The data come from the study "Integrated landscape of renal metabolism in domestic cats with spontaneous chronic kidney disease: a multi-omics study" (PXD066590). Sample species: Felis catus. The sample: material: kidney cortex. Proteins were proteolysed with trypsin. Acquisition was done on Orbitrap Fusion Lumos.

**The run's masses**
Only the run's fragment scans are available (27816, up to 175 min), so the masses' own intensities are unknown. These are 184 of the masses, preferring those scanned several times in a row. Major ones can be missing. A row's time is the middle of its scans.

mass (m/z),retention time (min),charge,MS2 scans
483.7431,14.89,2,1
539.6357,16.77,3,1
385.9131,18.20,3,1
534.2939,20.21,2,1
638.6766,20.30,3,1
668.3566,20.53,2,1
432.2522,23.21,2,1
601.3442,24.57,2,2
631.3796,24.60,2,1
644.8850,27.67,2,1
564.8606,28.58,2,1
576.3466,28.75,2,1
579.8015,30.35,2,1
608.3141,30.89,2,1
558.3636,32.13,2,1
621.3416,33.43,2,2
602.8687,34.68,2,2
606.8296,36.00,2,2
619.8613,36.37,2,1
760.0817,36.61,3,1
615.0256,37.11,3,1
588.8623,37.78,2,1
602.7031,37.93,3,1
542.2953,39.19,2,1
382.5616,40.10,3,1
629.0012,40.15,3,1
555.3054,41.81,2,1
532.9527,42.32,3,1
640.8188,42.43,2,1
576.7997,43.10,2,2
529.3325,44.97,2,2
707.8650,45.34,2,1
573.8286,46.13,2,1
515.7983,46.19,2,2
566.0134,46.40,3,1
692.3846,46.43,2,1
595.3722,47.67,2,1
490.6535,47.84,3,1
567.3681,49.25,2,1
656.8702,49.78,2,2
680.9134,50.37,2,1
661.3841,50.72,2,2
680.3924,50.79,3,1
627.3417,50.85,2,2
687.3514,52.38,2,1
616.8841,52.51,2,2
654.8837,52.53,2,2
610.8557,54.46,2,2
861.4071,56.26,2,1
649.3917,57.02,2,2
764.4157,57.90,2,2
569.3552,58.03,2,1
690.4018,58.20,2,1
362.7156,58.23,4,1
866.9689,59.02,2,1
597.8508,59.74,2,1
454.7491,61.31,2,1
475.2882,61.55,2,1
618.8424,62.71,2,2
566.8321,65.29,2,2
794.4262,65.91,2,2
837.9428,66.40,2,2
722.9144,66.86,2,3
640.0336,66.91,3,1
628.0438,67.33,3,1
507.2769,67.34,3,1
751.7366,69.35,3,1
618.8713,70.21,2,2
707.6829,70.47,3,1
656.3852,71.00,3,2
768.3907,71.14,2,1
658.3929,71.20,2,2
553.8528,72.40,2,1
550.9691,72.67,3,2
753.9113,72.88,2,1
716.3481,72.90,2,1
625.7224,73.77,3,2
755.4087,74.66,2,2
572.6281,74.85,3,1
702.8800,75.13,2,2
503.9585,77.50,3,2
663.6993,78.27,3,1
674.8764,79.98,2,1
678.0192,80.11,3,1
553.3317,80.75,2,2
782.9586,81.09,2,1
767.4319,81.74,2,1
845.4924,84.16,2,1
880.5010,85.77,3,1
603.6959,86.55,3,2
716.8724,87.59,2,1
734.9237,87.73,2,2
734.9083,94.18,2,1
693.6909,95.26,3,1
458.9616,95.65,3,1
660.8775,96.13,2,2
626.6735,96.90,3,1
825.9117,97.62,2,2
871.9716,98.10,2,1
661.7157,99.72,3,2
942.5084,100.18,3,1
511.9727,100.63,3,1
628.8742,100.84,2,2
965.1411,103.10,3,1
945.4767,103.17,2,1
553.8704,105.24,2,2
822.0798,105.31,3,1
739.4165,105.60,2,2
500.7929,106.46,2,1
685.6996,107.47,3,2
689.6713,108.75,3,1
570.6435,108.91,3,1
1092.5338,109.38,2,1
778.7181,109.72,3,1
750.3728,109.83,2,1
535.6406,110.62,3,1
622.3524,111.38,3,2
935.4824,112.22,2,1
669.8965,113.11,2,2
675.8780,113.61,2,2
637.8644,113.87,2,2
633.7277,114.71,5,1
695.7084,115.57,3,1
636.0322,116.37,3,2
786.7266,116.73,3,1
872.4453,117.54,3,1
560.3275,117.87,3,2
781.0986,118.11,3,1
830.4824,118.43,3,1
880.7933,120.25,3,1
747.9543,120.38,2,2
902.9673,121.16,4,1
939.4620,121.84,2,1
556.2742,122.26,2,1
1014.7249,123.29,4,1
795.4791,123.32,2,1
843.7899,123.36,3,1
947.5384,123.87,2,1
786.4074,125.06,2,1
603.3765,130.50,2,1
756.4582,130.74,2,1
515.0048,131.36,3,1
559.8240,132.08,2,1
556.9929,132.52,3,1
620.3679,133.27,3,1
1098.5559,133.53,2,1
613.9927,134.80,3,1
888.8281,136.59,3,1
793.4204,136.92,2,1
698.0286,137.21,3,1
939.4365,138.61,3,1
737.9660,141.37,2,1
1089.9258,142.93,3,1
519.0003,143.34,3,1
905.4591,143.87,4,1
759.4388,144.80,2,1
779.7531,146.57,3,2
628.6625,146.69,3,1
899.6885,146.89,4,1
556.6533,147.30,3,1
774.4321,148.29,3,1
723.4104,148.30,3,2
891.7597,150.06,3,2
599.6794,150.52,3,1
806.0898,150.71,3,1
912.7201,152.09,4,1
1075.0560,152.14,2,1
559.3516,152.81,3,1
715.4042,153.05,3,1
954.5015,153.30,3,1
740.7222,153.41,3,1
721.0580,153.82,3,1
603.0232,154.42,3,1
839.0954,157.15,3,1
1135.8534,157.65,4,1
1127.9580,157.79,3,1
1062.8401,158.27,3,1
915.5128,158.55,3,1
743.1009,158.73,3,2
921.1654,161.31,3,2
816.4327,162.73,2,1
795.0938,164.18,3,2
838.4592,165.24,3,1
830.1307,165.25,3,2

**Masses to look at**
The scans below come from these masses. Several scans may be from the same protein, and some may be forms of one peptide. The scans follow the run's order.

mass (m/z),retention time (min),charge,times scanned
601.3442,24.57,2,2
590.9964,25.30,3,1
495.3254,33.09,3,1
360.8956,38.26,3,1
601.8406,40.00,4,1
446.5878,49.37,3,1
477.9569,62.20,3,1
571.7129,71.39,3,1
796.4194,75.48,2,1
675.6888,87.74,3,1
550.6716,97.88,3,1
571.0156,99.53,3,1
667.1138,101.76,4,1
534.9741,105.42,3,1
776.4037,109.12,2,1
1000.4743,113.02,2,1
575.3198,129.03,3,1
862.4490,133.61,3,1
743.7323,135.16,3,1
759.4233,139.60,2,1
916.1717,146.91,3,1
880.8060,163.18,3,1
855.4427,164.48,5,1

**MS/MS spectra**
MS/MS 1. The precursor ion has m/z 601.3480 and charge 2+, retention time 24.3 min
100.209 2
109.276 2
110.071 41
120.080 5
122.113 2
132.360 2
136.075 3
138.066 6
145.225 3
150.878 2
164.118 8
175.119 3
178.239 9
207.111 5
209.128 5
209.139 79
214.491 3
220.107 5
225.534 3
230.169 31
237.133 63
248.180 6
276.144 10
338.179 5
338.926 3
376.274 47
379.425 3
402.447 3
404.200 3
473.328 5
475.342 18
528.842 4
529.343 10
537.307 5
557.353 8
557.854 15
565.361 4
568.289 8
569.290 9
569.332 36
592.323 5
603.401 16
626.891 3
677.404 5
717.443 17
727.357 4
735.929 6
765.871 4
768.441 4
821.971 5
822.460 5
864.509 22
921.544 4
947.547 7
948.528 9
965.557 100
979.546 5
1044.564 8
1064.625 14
Identified fragments: 376.274 [y1], 475.342 [y2], 603.401 [y3], 717.443 [y4], 864.509 [y5], 965.557 [y6], 1064.625 [y7], 237.133 [b2], 338.179 [b3], 947.547 [y6-H2O], 948.528 [y6-NH3], 209.139 [a2], 110.071 [imm(H)], 120.080 [imm(F)], 230.169 [tag ion]
Sequences that fit:
1. HVTFNQVK[TMT6plex] 0.99
Protein: Tryptophan--tRNA ligase, cytoplasmic (WARS1, A0ABI7XNA1)

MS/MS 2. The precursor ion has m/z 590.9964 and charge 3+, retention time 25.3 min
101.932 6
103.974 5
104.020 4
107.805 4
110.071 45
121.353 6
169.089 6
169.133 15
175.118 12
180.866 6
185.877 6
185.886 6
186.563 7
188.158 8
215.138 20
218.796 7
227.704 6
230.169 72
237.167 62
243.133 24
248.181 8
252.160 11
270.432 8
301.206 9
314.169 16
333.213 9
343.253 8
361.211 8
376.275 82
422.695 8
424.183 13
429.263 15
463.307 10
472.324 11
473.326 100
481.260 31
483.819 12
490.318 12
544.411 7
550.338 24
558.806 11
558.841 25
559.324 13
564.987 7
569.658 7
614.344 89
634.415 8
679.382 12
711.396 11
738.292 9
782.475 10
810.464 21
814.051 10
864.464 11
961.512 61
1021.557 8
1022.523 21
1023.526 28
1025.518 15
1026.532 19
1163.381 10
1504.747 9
Identified fragments: 376.275 [y1], 463.307 [y2], 550.338 [y3], 679.382 [y4], 864.464 [y6], 961.512 [y7], 481.260 [y7²⁺], 301.206 [b1], 429.263 [b2], 614.344 [b4], 711.396 [b5], 810.464 [b6], 782.475 [a6], 230.169 [tag ion]
Sequences that fit:
1. [TMT6plex]-AQGQPVPGQESSK[TMT6plex] 0.99
Protein: Protein transport protein Sec31A (SEC31A, A0ABI7YAX8)

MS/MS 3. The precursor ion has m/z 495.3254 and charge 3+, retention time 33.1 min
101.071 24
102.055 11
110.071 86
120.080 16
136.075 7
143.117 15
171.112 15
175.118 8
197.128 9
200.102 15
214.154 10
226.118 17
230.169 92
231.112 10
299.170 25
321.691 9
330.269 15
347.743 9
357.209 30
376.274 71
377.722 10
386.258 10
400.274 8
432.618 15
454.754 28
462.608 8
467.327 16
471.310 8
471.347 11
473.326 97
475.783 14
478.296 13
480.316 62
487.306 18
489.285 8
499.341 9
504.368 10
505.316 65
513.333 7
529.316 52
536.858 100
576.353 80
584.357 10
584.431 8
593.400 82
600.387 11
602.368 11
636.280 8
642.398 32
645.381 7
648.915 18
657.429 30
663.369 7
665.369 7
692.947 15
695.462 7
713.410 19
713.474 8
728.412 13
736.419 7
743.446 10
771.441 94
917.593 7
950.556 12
Identified fragments: 376.274 [y1], 473.326 [y2], 602.368 [y3], 480.316 [y4²⁺], 536.858 [y5²⁺], 593.400 [y6²⁺], 657.429 [y7²⁺], 692.947 [y8²⁺], 171.112 [b2], 299.170 [b3], 584.357 [y3-H2O], 471.310 [y4-H2O²⁺], 648.915 [y7-NH3²⁺], 143.117 [a2], 584.431 [int ILK[TMT6plex]], 600.387 [int LK[TMT6plex]E], 713.474 [int ILK[TMT6plex]E], 101.071 [imm(Q)], 102.055 [imm(E)], 230.169 [tag ion]
Sequences that fit:
1. VAQILK[TMT6plex]EPK[TMT6plex] 0.99
Protein: ATP synthase peripheral stalk subunit OSCP, mitochondrial (ATP5PO, A0ABI7YNG7)

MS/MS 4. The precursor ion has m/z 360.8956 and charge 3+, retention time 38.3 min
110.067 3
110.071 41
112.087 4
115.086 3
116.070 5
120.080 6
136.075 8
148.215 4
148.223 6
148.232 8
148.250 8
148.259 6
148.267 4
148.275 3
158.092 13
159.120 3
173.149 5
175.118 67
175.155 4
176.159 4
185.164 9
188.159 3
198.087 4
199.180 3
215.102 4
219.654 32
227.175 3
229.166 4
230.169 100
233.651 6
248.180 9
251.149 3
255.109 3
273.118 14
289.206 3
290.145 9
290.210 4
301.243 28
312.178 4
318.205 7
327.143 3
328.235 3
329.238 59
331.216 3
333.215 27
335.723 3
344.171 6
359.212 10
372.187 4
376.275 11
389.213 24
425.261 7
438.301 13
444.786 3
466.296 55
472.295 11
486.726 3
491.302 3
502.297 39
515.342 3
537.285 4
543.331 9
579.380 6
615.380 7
Identified fragments: 175.118 [y1], 290.145 [y2], 389.213 [y3], 502.297 [y4], 615.380 [y5], 329.238 [b1], 466.296 [b2], 233.651 [b2²⁺], 579.380 [b3], 158.092 [y1-NH3], 273.118 [y2-NH3], 372.187 [y3-NH3], 301.243 [a1], 438.301 [a2], 199.180 [int LL-CO], 215.102 [int VD], 227.175 [int LL], 251.149 [int HL], 110.071 [imm(H)], 112.087 [imm(R-NH3)], 230.169 [tag ion]
Sequences that fit:
1. [TMT6plex]-VHLLVDR 0.98
Protein: Ectonucleotide pyrophosphatase/phosphodiesterase family member 3 (ENPP3, A0ABI7XG65)

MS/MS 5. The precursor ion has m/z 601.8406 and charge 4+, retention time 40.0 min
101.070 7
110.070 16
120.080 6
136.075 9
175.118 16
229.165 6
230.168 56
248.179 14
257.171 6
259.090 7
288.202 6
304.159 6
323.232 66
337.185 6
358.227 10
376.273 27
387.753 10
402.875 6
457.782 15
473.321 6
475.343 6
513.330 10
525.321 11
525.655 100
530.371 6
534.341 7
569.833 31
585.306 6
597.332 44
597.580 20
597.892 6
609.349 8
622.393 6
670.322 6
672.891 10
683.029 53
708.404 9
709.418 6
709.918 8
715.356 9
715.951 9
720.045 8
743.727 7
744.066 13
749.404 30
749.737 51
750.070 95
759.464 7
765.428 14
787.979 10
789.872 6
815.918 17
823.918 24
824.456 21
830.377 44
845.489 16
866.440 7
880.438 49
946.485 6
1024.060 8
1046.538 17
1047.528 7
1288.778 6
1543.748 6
Identified fragments: 376.273 [y1], 323.232 [y3²⁺], 387.753 [y4²⁺], 715.951 [y8²⁺], 759.464 [y9²⁺], 787.979 [y10²⁺], 525.655 [y10³⁺], 845.489 [y11²⁺], 1024.060 [y14²⁺], 358.227 [b1], 715.356 [b4], 830.377 [b5], 815.918 [b11²⁺], 880.438 [b12²⁺], 622.393 [y6-NH3²⁺], 597.332 [prec-H2O⁴⁺], 597.580 [prec-NH3⁴⁺], 101.070 [imm(Q)], 230.168 [tag ion]
Sequences that fit:
1. [TMT6plex]-QNNEDGSGLK[TMT6plex]EELRK[TMT6plex] 0.99
Protein: Glutathione-dependent dehydroascorbate reductase (GSTO1, A0ABI7VZB1)

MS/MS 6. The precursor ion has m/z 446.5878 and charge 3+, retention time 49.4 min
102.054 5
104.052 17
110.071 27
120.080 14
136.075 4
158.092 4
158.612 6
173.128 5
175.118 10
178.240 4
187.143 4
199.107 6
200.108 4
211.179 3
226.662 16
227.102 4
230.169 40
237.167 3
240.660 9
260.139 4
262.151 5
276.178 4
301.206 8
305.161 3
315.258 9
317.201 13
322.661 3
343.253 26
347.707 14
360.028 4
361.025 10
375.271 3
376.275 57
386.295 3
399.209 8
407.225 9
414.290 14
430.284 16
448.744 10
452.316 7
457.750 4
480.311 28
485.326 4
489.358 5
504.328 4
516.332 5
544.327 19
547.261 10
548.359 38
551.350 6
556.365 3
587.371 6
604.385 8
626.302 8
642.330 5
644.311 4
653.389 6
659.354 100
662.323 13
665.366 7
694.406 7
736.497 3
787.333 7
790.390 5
Identified fragments: 376.275 [y1], 548.359 [y3], 317.201 [b1], 430.284 [b2], 544.327 [b3], 659.354 [b4], 790.390 [b5], 642.330 [b4-NH3], 516.332 [a3], 104.052 [imm(M)], 230.169 [tag ion]
Sequences that fit:
1. [TMT6plex]-SLNDMTAK[TMT6plex] 0.95
Protein: ATP synthase peripheral stalk subunit OSCP, mitochondrial (ATP5PO, A0ABI7YNG7)

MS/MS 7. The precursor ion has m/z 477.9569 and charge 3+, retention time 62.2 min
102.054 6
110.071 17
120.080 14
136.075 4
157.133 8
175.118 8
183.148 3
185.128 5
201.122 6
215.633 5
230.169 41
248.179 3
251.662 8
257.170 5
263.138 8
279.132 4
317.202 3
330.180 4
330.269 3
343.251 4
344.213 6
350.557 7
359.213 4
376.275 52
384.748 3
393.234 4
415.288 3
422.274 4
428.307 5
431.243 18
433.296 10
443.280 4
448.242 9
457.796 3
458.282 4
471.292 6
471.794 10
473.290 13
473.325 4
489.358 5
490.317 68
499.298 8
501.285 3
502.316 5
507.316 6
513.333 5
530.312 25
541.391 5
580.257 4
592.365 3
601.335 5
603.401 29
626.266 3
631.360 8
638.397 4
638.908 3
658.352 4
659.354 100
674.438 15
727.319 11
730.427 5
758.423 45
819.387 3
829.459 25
Identified fragments: 376.275 [y1], 490.317 [y2], 603.401 [y3], 674.438 [y4], 344.213 [b1], 431.243 [b2], 530.312 [b3], 659.354 [b4], 758.423 [b5], 829.459 [b6], 473.290 [y2-NH3], 502.316 [a3], 631.360 [a4], 730.427 [a5], 157.133 [int AL-CO], 185.128 [int AL], 102.054 [imm(E)], 230.169 [tag ion]
Sequences that fit:
1. [TMT6plex]-NSVEVALNK[TMT6plex] 0.99
Protein: Tyrosine--tRNA ligase (YARS1, A0ABI8AN20)

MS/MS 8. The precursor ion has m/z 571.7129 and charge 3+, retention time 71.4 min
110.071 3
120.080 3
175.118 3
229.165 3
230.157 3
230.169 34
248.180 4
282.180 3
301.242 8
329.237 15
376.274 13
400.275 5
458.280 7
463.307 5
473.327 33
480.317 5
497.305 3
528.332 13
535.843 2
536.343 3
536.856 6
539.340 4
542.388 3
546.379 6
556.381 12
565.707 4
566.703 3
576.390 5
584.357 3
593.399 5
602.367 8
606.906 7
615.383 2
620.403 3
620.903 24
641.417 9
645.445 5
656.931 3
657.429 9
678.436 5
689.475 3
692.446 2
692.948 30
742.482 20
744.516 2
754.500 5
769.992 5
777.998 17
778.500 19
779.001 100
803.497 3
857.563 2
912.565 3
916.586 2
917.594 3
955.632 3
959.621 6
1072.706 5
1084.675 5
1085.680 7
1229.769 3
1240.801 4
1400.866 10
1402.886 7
Against scan 3, the neutral mass is about 229.16 Da heavier. Shared peaks include scan 3's y1, y2, y3, y4²⁺, y5²⁺, y6²⁺, y7²⁺ and y8²⁺. Moved by the same mass: that scan's b2 to 400.275, b3 to 528.332.
Identified fragments: 376.274 [y1], 473.327 [y2], 602.367 [y3], 959.621 [y4], 480.317 [y4²⁺], 1072.706 [y5], 536.856 [y5²⁺], 593.399 [y6²⁺], 657.429 [y7²⁺], 692.948 [y8²⁺], 329.237 [b1], 400.275 [b2], 528.332 [b3], 641.417 [b4], 754.500 [b5], 556.381 [b6²⁺], 1240.801 [b7], 620.903 [b7²⁺], 584.357 [y3-H2O], 301.242 [a1], 565.707 [prec-H2O³⁺], 230.169 [tag ion]
Sequences that fit:
1. [TMT6plex]-VAQILK[TMT6plex]EPK[TMT6plex] 0.99
Protein: ATP synthase peripheral stalk subunit OSCP, mitochondrial (ATP5PO, A0ABI7YNG7)

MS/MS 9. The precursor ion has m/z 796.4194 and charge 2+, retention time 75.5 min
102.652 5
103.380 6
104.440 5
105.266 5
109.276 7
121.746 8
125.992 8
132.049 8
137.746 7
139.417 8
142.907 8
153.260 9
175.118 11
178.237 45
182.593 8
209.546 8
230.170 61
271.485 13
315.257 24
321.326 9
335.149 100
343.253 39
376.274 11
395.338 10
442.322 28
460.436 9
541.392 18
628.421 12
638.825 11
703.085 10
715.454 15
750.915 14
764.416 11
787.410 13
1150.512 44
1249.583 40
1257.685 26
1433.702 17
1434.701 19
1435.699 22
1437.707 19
Identified fragments: 175.118 [y1], 335.149 [y2], 1150.512 [y10], 1249.583 [y11], 343.253 [b1], 442.322 [b2], 541.392 [b3], 628.421 [b4], 715.454 [b5], 1257.685 [b10], 315.257 [a1], 787.410 [prec-H2O²⁺], 230.170 [tag ion]
Sequences that fit:
1. [TMT6plex]-LVVSSLQGEDC[Carbamidomethyl]R 0.99
Protein: COMM domain-containing protein 5 (COMMD5, A0ABI7VSK9)

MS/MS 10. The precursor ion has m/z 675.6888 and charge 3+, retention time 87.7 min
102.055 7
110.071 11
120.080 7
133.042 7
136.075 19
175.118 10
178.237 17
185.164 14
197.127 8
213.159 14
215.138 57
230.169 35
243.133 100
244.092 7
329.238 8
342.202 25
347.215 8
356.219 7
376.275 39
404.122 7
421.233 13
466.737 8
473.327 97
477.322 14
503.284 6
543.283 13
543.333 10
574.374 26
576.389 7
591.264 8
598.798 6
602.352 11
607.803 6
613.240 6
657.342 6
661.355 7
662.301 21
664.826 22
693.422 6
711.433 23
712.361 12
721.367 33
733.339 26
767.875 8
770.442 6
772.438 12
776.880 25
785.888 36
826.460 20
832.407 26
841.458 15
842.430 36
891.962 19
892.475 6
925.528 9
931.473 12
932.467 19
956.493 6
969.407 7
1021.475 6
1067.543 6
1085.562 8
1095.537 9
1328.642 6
Identified fragments: 376.275 [y1], 473.327 [y2], 574.374 [y3], 711.433 [y4], 356.219 [y4²⁺], 826.460 [y5], 925.528 [y6], 1085.562 [y7], 543.283 [y7²⁺], 607.803 [y8²⁺], 1328.642 [y9], 664.826 [y9²⁺], 721.367 [y10²⁺], 785.888 [y11²⁺], 842.430 [y12²⁺], 891.962 [y13²⁺], 956.493 [y14²⁺], 243.133 [b2], 342.202 [b3], 693.422 [y4-H2O], 347.215 [y4-H2O²⁺], 1067.543 [y7-H2O], 598.798 [y8-H2O²⁺], 712.361 [y10-H2O²⁺], 215.138 [a2], 185.164 [int VL-CO], 213.159 [int VL], 244.092 [int NE], 404.122 [int NEC[Carbamidomethyl]], 102.055 [imm(E)], 110.071 [imm(H)], 133.042 [imm(C(cam))], 230.169 [tag ion]
Sequences that fit:
1. LEVLELNEC[Carbamidomethyl]VDHTPK[TMT6plex] 0.99
Protein: Glutathione-dependent dehydroascorbate reductase (GSTO1, A0ABI7VZB1)

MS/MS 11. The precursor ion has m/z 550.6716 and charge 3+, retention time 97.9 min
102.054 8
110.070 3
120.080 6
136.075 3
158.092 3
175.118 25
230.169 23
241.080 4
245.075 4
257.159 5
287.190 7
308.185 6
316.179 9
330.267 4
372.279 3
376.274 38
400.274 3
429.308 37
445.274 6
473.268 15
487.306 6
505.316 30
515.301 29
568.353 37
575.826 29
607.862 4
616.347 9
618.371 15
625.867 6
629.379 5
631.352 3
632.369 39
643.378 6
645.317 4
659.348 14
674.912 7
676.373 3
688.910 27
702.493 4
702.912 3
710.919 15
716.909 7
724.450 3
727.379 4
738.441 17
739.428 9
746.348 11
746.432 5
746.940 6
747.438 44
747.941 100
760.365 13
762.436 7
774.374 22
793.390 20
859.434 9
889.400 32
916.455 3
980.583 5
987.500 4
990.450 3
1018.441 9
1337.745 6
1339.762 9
Identified fragments: 175.118 [y1], 429.308 [y5²⁺], 568.353 [y7²⁺], 625.867 [y8²⁺], 287.190 [b1], 400.274 [b2], 515.301 [b3], 793.390 [b5], 575.826 [b6²⁺], 632.369 [b7²⁺], 688.910 [b8²⁺], 738.441 [b9²⁺], 158.092 [y1-NH3], 257.159 [y2-NH3], 372.279 [a2], 487.306 [a3], 136.075 [imm(Y)], 230.169 [tag ion]
Sequences that fit:
1. [TMT6plex]-GIDYDK[TMT6plex]LIVR 0.99
Protein: Tryptophan--tRNA ligase, cytoplasmic (WARS1, A0ABI7XNA1)

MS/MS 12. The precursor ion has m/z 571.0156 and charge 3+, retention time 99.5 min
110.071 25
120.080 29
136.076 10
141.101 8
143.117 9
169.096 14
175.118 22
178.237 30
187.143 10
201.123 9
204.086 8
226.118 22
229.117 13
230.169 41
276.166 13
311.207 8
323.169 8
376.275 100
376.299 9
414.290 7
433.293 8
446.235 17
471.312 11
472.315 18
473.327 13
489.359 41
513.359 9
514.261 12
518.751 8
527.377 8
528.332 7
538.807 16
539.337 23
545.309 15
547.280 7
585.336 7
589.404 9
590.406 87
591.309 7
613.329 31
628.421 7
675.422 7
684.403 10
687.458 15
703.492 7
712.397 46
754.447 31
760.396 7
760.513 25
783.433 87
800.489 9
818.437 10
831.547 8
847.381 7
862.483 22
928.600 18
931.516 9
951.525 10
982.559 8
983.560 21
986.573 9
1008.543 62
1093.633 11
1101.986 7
Identified fragments: 376.275 [y1], 489.359 [y2], 590.406 [y3], 703.492 [y4], 760.513 [y5], 831.547 [y6], 928.600 [y7], 514.261 [b4], 613.329 [b5], 712.397 [b6], 783.433 [b7], 951.525 [b9], 1008.543 [b10], 862.483 [b8-H2O], 585.336 [a5], 684.403 [a6], 141.101 [int AP-CO], 169.096 [int AP], 201.123 [int DL-CO], 226.118 [int PAG], 229.117 [int DL], 230.169 [tag ion]
Sequences that fit:
1. REDLVVAPAGITLK[TMT6plex] 0.99
Protein: Inosine-5'-monophosphate dehydrogenase (IMPDH2, A0ABI8ASS7)

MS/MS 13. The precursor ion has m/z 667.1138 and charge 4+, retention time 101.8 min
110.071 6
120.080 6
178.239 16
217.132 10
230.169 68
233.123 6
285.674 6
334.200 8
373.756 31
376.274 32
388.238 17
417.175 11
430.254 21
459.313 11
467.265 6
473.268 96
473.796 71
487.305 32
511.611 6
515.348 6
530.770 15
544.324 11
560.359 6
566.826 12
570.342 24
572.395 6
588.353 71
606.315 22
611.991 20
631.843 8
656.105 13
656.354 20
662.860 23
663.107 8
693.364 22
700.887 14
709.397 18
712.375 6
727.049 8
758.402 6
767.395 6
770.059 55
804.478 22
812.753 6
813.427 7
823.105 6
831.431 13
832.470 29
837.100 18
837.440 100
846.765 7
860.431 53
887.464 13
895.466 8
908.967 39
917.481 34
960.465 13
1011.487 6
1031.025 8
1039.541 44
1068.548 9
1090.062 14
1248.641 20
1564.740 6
Identified fragments: 376.274 [y1], 373.756 [y4²⁺], 473.796 [y6²⁺], 566.826 [y8²⁺], 430.254 [y9³⁺], 709.397 [y10²⁺], 473.268 [y10³⁺], 511.611 [y11³⁺], 917.481 [y14²⁺], 611.991 [y14³⁺], 1039.541 [y16²⁺], 693.364 [y16³⁺], 1090.062 [y17²⁺], 727.049 [y17³⁺], 388.238 [b2], 487.305 [b3], 588.353 [b4], 832.470 [b6], 1248.641 [b10], 767.395 [b12²⁺], 860.431 [b14²⁺], 960.465 [b16²⁺], 515.348 [y2-NH3], 700.887 [y10-NH3²⁺], 908.967 [y14-NH3²⁺], 1031.025 [y16-NH3²⁺], 570.342 [b4-H2O], 459.313 [a3], 560.359 [a4], 804.478 [a6], 662.860 [prec-NH3⁴⁺], 417.175 [int PGFD], 120.080 [imm(F)], 230.169 [tag ion], 663.107 [prec-NH3⁴⁺ iso1]
Sequences that fit:
1. [TMT6plex]-GTVTPFPGFDERADAETLRK[TMT6plex] 0.99
Protein: Annexin (ANXA5, A0ABI7XV86)

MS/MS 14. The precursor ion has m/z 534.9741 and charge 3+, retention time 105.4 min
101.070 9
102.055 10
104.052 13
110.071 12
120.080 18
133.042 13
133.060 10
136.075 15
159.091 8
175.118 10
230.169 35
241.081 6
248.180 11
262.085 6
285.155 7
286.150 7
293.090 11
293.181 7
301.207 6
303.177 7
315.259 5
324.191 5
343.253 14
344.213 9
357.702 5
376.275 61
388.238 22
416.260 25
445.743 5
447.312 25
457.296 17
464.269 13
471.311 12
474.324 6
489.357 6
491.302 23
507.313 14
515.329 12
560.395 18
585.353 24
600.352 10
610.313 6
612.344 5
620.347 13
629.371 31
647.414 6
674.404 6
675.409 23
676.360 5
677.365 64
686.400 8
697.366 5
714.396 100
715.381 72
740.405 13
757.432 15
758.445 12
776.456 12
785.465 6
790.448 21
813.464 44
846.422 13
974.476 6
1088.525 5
Identified fragments: 376.275 [y1], 491.302 [y2], 620.347 [y3], 677.365 [y4], 790.448 [y5], 344.213 [b1], 457.296 [b2], 585.353 [b3], 714.396 [b4], 813.464 [b5], 697.366 [b4-NH3], 686.400 [a4], 785.465 [a5], 101.070 [imm(Q)], 102.055 [imm(E)], 230.169 [tag ion]
Sequences that fit:
1. [TMT6plex]-NLQEVLGEDK[TMT6plex] 0.99
Protein: Tyrosine--tRNA ligase (YARS1, A0ABI8AN20)

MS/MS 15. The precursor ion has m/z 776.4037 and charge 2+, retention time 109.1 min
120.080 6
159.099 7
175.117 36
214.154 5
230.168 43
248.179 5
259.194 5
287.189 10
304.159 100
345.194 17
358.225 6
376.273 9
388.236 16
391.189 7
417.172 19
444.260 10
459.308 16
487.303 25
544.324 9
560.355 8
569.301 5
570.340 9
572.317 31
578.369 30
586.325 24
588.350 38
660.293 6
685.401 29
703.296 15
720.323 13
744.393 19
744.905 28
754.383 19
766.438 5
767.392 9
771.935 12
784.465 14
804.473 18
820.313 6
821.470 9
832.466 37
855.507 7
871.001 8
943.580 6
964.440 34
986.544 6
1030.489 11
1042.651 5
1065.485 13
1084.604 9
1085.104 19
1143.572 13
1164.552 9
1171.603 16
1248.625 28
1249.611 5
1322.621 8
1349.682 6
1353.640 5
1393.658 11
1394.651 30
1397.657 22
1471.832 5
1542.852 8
Against scan 13, this peptide measures about 1113.63 Da lighter. Shared peaks include scan 13's b2, b3, b4, b6 and b10.
Identified fragments: 175.117 [y1], 304.159 [y2], 720.323 [y6], 964.440 [y8], 1065.485 [y9], 1164.552 [y10], 287.189 [b1], 388.236 [b2], 487.303 [b3], 588.350 [b4], 685.401 [b5], 832.466 [b6], 986.544 [b8], 1248.625 [b10], 703.296 [y6-NH3], 570.340 [b4-H2O], 259.194 [a1], 459.308 [a3], 560.355 [a4], 804.473 [a6], 767.392 [prec-H2O²⁺], 417.172 [int PGFD], 120.080 [imm(F)], 230.168 [tag ion]
Sequences that fit:
1. [TMT6plex]-GTVTPFPGFDER 0.99
Protein: Annexin (ANXA5, A0ABI7XV86)

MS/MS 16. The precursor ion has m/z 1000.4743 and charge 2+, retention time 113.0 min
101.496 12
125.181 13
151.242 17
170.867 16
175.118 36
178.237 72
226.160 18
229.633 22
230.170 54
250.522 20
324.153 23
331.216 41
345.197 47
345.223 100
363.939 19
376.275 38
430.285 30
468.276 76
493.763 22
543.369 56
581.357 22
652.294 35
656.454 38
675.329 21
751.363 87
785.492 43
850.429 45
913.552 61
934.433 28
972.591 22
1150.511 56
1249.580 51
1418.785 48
Identified fragments: 175.118 [y1], 345.223 [y3], 934.433 [y9], 1150.511 [y11], 1249.580 [y12], 345.197 [b1], 652.294 [b3], 751.363 [b4], 850.429 [b5], 230.170 [tag ion]
Sequences that fit:
1. [TMT6plex]-DC[Carbamidomethyl]FVVSEGANTMDIGR 0.90
Protein: 2-hydroxyacyl-CoA lyase (HACL1, A0ABI7ZXF7)

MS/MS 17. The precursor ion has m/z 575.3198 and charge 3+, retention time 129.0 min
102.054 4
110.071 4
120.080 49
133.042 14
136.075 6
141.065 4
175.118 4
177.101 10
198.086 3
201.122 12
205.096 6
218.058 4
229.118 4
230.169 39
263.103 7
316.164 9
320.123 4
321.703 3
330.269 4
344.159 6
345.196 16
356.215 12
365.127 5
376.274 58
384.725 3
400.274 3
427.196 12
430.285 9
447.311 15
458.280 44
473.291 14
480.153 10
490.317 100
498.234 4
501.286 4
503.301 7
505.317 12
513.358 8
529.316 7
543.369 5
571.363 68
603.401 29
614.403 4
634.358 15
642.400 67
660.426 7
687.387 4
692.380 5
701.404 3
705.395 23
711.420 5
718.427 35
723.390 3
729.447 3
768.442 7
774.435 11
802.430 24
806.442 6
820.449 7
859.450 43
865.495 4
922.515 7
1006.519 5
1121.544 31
Identified fragments: 376.274 [y1], 490.317 [y2], 603.401 [y3], 718.427 [y4], 865.495 [y5], 922.515 [y6], 345.196 [b1], 458.280 [b2], 571.363 [b3], 642.400 [b4], 802.430 [b5], 859.450 [b6], 1006.519 [b7], 1121.544 [b8], 473.291 [y2-NH3], 701.404 [y4-NH3], 430.285 [a2], 543.369 [a3], 614.403 [a4], 774.435 [a5], 177.101 [int GF-CO], 201.122 [int DI-CO], 205.096 [int GF], 218.058 [int C[Carbamidomethyl]G], 229.118 [int DI], 263.103 [int FD], 320.123 [int GFD], 365.127 [int C[Carbamidomethyl]GF], 480.153 [int C[Carbamidomethyl]GFD], 120.080 [imm(F)], 133.042 [imm(C(cam))], 230.169 [tag ion]
Sequences that fit:
1. [TMT6plex]-DIIAC[Carbamidomethyl]GFDINK[TMT6plex] 0.99
Protein: Tryptophan--tRNA ligase, cytoplasmic (WARS1, A0ABI7XNA1)

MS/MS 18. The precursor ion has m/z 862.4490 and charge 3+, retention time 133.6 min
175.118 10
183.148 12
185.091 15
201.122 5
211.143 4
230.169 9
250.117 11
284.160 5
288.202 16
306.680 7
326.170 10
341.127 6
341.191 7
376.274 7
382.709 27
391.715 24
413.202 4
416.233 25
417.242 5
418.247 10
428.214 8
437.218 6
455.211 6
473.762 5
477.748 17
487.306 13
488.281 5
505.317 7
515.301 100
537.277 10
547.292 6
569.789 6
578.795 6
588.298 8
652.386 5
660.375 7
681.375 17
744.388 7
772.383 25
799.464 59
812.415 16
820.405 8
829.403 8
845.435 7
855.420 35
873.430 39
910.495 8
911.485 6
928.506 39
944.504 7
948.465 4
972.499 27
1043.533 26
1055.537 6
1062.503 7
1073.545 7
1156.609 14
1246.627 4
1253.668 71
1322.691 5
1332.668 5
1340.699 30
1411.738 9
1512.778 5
Identified fragments: 175.118 [y1], 288.202 [y2], 417.242 [y3], 488.281 [y4], 799.464 [y7], 928.506 [y8], 1043.533 [y9], 1156.609 [y10], 1253.668 [y11], 1340.699 [y12], 1411.738 [y13], 1512.778 [y14], 416.233 [b2], 515.301 [b3], 772.383 [b5], 873.430 [b6], 972.499 [b7], 1073.545 [b8], 1332.668 [b11], 910.495 [y8-H2O], 911.485 [y8-NH3], 1322.691 [y12-H2O], 855.420 [b6-H2O], 1055.537 [b8-H2O], 487.306 [a3], 744.388 [a5], 845.435 [a6], 944.504 [a7], 183.148 [int PL-CO], 185.091 [int SP], 201.122 [int TV], 211.143 [int PL], 326.170 [int EVP], 413.202 [int SPLD], 455.211 [int PLDE], 230.169 [tag ion]
Sequences that fit:
1. [TMT6plex]-GEVPC[Carbamidomethyl]TVTTASPLDEPTLAELR 0.99
Protein: ATP synthase peripheral stalk subunit OSCP, mitochondrial (ATP5PO, A0ABI7YNG7)

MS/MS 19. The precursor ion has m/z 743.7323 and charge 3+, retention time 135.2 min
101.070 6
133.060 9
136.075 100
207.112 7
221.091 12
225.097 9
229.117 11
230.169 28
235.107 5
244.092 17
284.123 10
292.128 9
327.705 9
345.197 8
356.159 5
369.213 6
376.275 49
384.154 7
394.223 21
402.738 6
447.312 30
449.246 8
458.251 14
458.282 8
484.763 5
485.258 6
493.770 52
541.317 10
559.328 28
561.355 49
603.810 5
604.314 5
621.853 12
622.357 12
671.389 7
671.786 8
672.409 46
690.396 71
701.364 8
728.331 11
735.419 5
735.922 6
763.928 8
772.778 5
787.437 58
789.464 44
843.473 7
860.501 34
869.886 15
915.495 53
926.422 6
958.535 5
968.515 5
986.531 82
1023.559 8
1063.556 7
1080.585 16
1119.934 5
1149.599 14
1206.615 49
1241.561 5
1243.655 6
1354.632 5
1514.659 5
Identified fragments: 376.275 [y1], 447.312 [y2], 561.355 [y3], 690.396 [y4], 789.464 [y5], 860.501 [y6], 1023.559 [y7], 1080.585 [y8], 1243.655 [y9], 345.197 [b1], 458.282 [b2], 559.328 [b3], 672.409 [b4], 787.437 [b5], 915.495 [b6], 986.531 [b7], 1149.599 [b8], 1206.615 [b9], 843.473 [y6-NH3], 1063.556 [y8-NH3], 541.317 [b3-H2O], 968.515 [b7-H2O], 958.535 [a7], 207.112 [int AY-CO], 221.091 [int YG], 229.117 [int LD], 235.107 [int AY], 244.092 [int DQ], 292.128 [int AYG], 384.154 [int YGY], 101.070 [imm(Q)], 136.075 [imm(Y)], 230.169 [tag ion]
Sequences that fit:
1. [TMT6plex]-DLTLDQAYGYAVENAK[TMT6plex] 0.99
Protein: Tryptophan--tRNA ligase, cytoplasmic (WARS1, A0ABI7XNA1)

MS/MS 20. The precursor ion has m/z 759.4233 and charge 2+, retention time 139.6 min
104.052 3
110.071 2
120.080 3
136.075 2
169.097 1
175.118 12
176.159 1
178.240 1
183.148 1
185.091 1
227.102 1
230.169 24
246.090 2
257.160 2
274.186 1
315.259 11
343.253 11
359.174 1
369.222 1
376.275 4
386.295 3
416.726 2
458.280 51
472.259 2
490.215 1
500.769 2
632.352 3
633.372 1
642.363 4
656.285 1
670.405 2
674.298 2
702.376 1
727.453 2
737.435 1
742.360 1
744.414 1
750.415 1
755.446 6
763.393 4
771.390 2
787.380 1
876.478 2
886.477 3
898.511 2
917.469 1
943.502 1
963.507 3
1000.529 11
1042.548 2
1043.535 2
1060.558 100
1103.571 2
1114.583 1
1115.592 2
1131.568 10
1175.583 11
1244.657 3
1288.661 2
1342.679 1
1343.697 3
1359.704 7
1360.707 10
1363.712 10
Identified fragments: 175.118 [y1], 274.186 [y2], 632.352 [y6], 763.393 [y7], 876.478 [y8], 963.507 [y9], 1060.558 [y10], 1175.583 [y11], 343.253 [b1], 458.280 [b2], 642.363 [b4], 755.446 [b5], 943.502 [b7], 1000.529 [b8], 1131.568 [b9], 1244.657 [b10], 257.160 [y2-NH3], 1042.548 [y10-H2O], 1043.535 [y10-NH3], 737.435 [b5-H2O], 315.259 [a1], 727.453 [a5], 1103.571 [a9], 750.415 [prec-H2O²⁺], 185.091 [int PS], 246.090 [int MGG], 359.174 [int IMGG], 104.052 [imm(M)], 230.169 [tag ion]
Sequences that fit:
1. [TMT6plex]-IDPSIMGGMIVR 0.99
Protein: ATP synthase peripheral stalk subunit OSCP, mitochondrial (ATP5PO, A0ABI7YNG7)

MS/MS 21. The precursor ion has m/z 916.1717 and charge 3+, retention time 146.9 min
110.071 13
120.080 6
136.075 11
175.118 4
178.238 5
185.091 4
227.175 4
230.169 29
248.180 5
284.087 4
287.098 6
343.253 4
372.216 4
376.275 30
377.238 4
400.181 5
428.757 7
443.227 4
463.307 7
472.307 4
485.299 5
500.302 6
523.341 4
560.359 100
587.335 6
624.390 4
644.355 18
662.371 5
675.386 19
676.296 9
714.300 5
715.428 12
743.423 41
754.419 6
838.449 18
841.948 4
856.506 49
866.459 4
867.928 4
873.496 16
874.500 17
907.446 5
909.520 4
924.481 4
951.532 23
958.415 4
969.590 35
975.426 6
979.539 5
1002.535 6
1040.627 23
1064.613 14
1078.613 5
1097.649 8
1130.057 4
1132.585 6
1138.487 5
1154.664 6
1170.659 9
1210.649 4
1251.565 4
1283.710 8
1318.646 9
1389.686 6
Identified fragments: 376.275 [y1], 463.307 [y2], 560.359 [y3], 675.386 [y4], 838.449 [y5], 951.532 [y6], 1064.613 [y7], 1002.535 [y17²⁺], 500.302 [b3], 587.335 [b4], 644.355 [b5], 743.423 [b6], 856.506 [b7], 969.590 [b8], 1040.627 [b9], 1097.649 [b10], 1154.664 [b11], 1283.710 [b12], 472.307 [a3], 715.428 [a6], 185.091 [int PS], 227.175 [int LI], 287.098 [int N[Deamidated]GN], 400.181 [int N[Deamidated]GNI], 136.075 [imm(Y)], 230.169 [tag ion]
Sequences that fit:
1. [TMT6plex]-GNVSGVLIAGGEN[Deamidated]GNIILYDPSK[TMT6plex] 0.80
2. [TMT6plex]-GNVSGVLIAGGENGN[Deamidated]IILYDPSK[TMT6plex] 0.10
Protein: Protein transport protein Sec31A (SEC31A, A0ABI7YAX8)

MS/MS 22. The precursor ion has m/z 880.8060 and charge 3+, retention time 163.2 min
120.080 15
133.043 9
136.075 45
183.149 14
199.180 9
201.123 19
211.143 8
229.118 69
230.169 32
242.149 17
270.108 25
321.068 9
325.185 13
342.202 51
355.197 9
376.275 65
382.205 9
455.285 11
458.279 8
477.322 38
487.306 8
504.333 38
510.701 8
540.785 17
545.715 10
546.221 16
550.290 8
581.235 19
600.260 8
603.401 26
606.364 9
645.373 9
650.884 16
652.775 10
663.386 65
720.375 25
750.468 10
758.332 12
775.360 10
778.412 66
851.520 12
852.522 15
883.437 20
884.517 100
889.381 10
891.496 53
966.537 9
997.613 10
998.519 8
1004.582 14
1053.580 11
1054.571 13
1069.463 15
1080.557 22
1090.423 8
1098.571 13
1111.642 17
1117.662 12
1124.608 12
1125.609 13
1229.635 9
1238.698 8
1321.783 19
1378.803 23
Identified fragments: 376.275 [y1], 477.322 [y2], 606.364 [y3], 663.386 [y4], 778.412 [y5], 891.496 [y6], 1004.582 [y7], 1117.662 [y8], 229.118 [b2], 342.202 [b3], 455.285 [b4], 1229.635 [b11], 645.373 [y4-H2O], 201.123 [a2], 183.149 [int LP-CO], 211.143 [int LP], 136.075 [imm(Y)], 230.169 [tag ion]
Sequences that fit:
1. VELLPALTDNYMYLIIDGETK[TMT6plex] 0.99
Protein: Hydroxyacylglutathione hydrolase, mitochondrial (IGFALS, A0ABI7WDT4)

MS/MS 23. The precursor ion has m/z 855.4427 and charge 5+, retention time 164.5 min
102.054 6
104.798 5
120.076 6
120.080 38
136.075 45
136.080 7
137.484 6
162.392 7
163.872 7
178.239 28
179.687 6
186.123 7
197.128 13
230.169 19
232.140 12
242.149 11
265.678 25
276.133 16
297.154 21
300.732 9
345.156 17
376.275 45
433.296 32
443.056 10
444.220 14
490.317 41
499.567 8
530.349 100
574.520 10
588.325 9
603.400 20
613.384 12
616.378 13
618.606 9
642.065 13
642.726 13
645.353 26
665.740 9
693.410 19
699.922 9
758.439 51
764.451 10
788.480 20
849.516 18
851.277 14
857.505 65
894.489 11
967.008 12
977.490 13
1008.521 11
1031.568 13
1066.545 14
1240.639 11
Identified fragments: 376.275 [y1], 433.296 [y2], 530.349 [y3], 265.678 [y3²⁺], 693.410 [y4], 764.451 [y5], 1008.521 [y7], 645.353 [b4], 758.439 [b5], 857.505 [b6], 197.128 [int VP], 242.149 [int QL], 102.054 [imm(E)], 120.080 [imm(F)], 136.075 [imm(Y)], 230.169 [tag ion]
Sequences that fit:
1. [TMT6plex]-NPFGLVPVLENSQGQLIYESAITC[Carbamidomethyl]EYLDEAYPGK[TMT6plex] 0.90
Protein: Glutathione-dependent dehydroascorbate reductase (GSTO1, A0ABI7VZB1)

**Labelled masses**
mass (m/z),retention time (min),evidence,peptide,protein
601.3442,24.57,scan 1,HVTFNQVK[TMT6plex],WARS1
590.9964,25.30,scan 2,[TMT6plex]-AQGQPVPGQESSK[TMT6plex],SEC31A
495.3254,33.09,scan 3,VAQILK[TMT6plex]EPK[TMT6plex],ATP5PO
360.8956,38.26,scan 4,[TMT6plex]-VHLLVDR,ENPP3
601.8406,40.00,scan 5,[TMT6plex]-QNNEDGSGLK[TMT6plex]EELRK[TMT6plex],GSTO1
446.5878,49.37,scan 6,[TMT6plex]-SLNDMTAK[TMT6plex],ATP5PO
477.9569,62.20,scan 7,[TMT6plex]-NSVEVALNK[TMT6plex],YARS1
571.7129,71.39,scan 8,[TMT6plex]-VAQILK[TMT6plex]EPK[TMT6plex],ATP5PO
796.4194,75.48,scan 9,[TMT6plex]-LVVSSLQGEDC[Carbamidomethyl]R,COMMD5
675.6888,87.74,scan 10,LEVLELNEC[Carbamidomethyl]VDHTPK[TMT6plex],GSTO1
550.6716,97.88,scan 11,[TMT6plex]-GIDYDK[TMT6plex]LIVR,WARS1
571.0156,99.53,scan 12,REDLVVAPAGITLK[TMT6plex],IMPDH2
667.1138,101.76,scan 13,[TMT6plex]-GTVTPFPGFDERADAETLRK[TMT6plex],ANXA5
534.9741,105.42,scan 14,[TMT6plex]-NLQEVLGEDK[TMT6plex],YARS1
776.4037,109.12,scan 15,[TMT6plex]-GTVTPFPGFDER,ANXA5
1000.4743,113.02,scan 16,[TMT6plex]-DC[Carbamidomethyl]FVVSEGANTMDIGR,HACL1
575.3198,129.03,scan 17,[TMT6plex]-DIIAC[Carbamidomethyl]GFDINK[TMT6plex],WARS1
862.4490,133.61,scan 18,[TMT6plex]-GEVPC[Carbamidomethyl]TVTTASPLDEPTLAELR,ATP5PO
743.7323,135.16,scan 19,[TMT6plex]-DLTLDQAYGYAVENAK[TMT6plex],WARS1
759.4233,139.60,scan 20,[TMT6plex]-IDPSIMGGMIVR,ATP5PO
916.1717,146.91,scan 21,[TMT6plex]-GNVSGVLIAGGEN[Deamidated]GNIILYDPSK[TMT6plex] (uncertain),SEC31A
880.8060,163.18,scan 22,VELLPALTDNYMYLIIDGETK[TMT6plex],IGFALS
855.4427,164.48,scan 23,[TMT6plex]-NPFGLVPVLENSQGQLIYESAITC[Carbamidomethyl]EYLDEAYPGK[TMT6plex],GSTO1

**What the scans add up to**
- Scans 1, 11, 17 and 19: 4 peptides of Tryptophan--tRNA ligase, cytoplasmic (WARS1, A0ABI7XNA1). These scans cover residues 102-111, 210-236 and 262-269 of its 476 residues.
- Scans 2 and 21: 2 peptides of Protein transport protein Sec31A (SEC31A, A0ABI7YAX8). These scans cover residues 83-105 and 789-801 of its 1234 residues.
- Scans 3, 6, 8, 18 and 20: 4 peptides of ATP synthase peripheral stalk subunit OSCP, mitochondrial (ATP5PO, A0ABI7YNG7). These scans cover residues 65-73, 91-98, 137-158 and 177-188 of its 214 residues.
- Scans 5, 10 and 23: 3 peptides of Glutathione-dependent dehydroascorbate reductase (GSTO1, A0ABI7VZB1). These scans cover residues 142-175, 209-223 and 259-273 of its 316 residues.
- Scans 7 and 14: 2 peptides of Tyrosine--tRNA ligase (YARS1, A0ABI8AN20). These scans cover residues 53-62 and 347-355 of its 564 residues.
- Scans 13 and 15: 2 peptides of Annexin (ANXA5, A0ABI7XV86). These scans cover residues 9-28 of its 323 residues.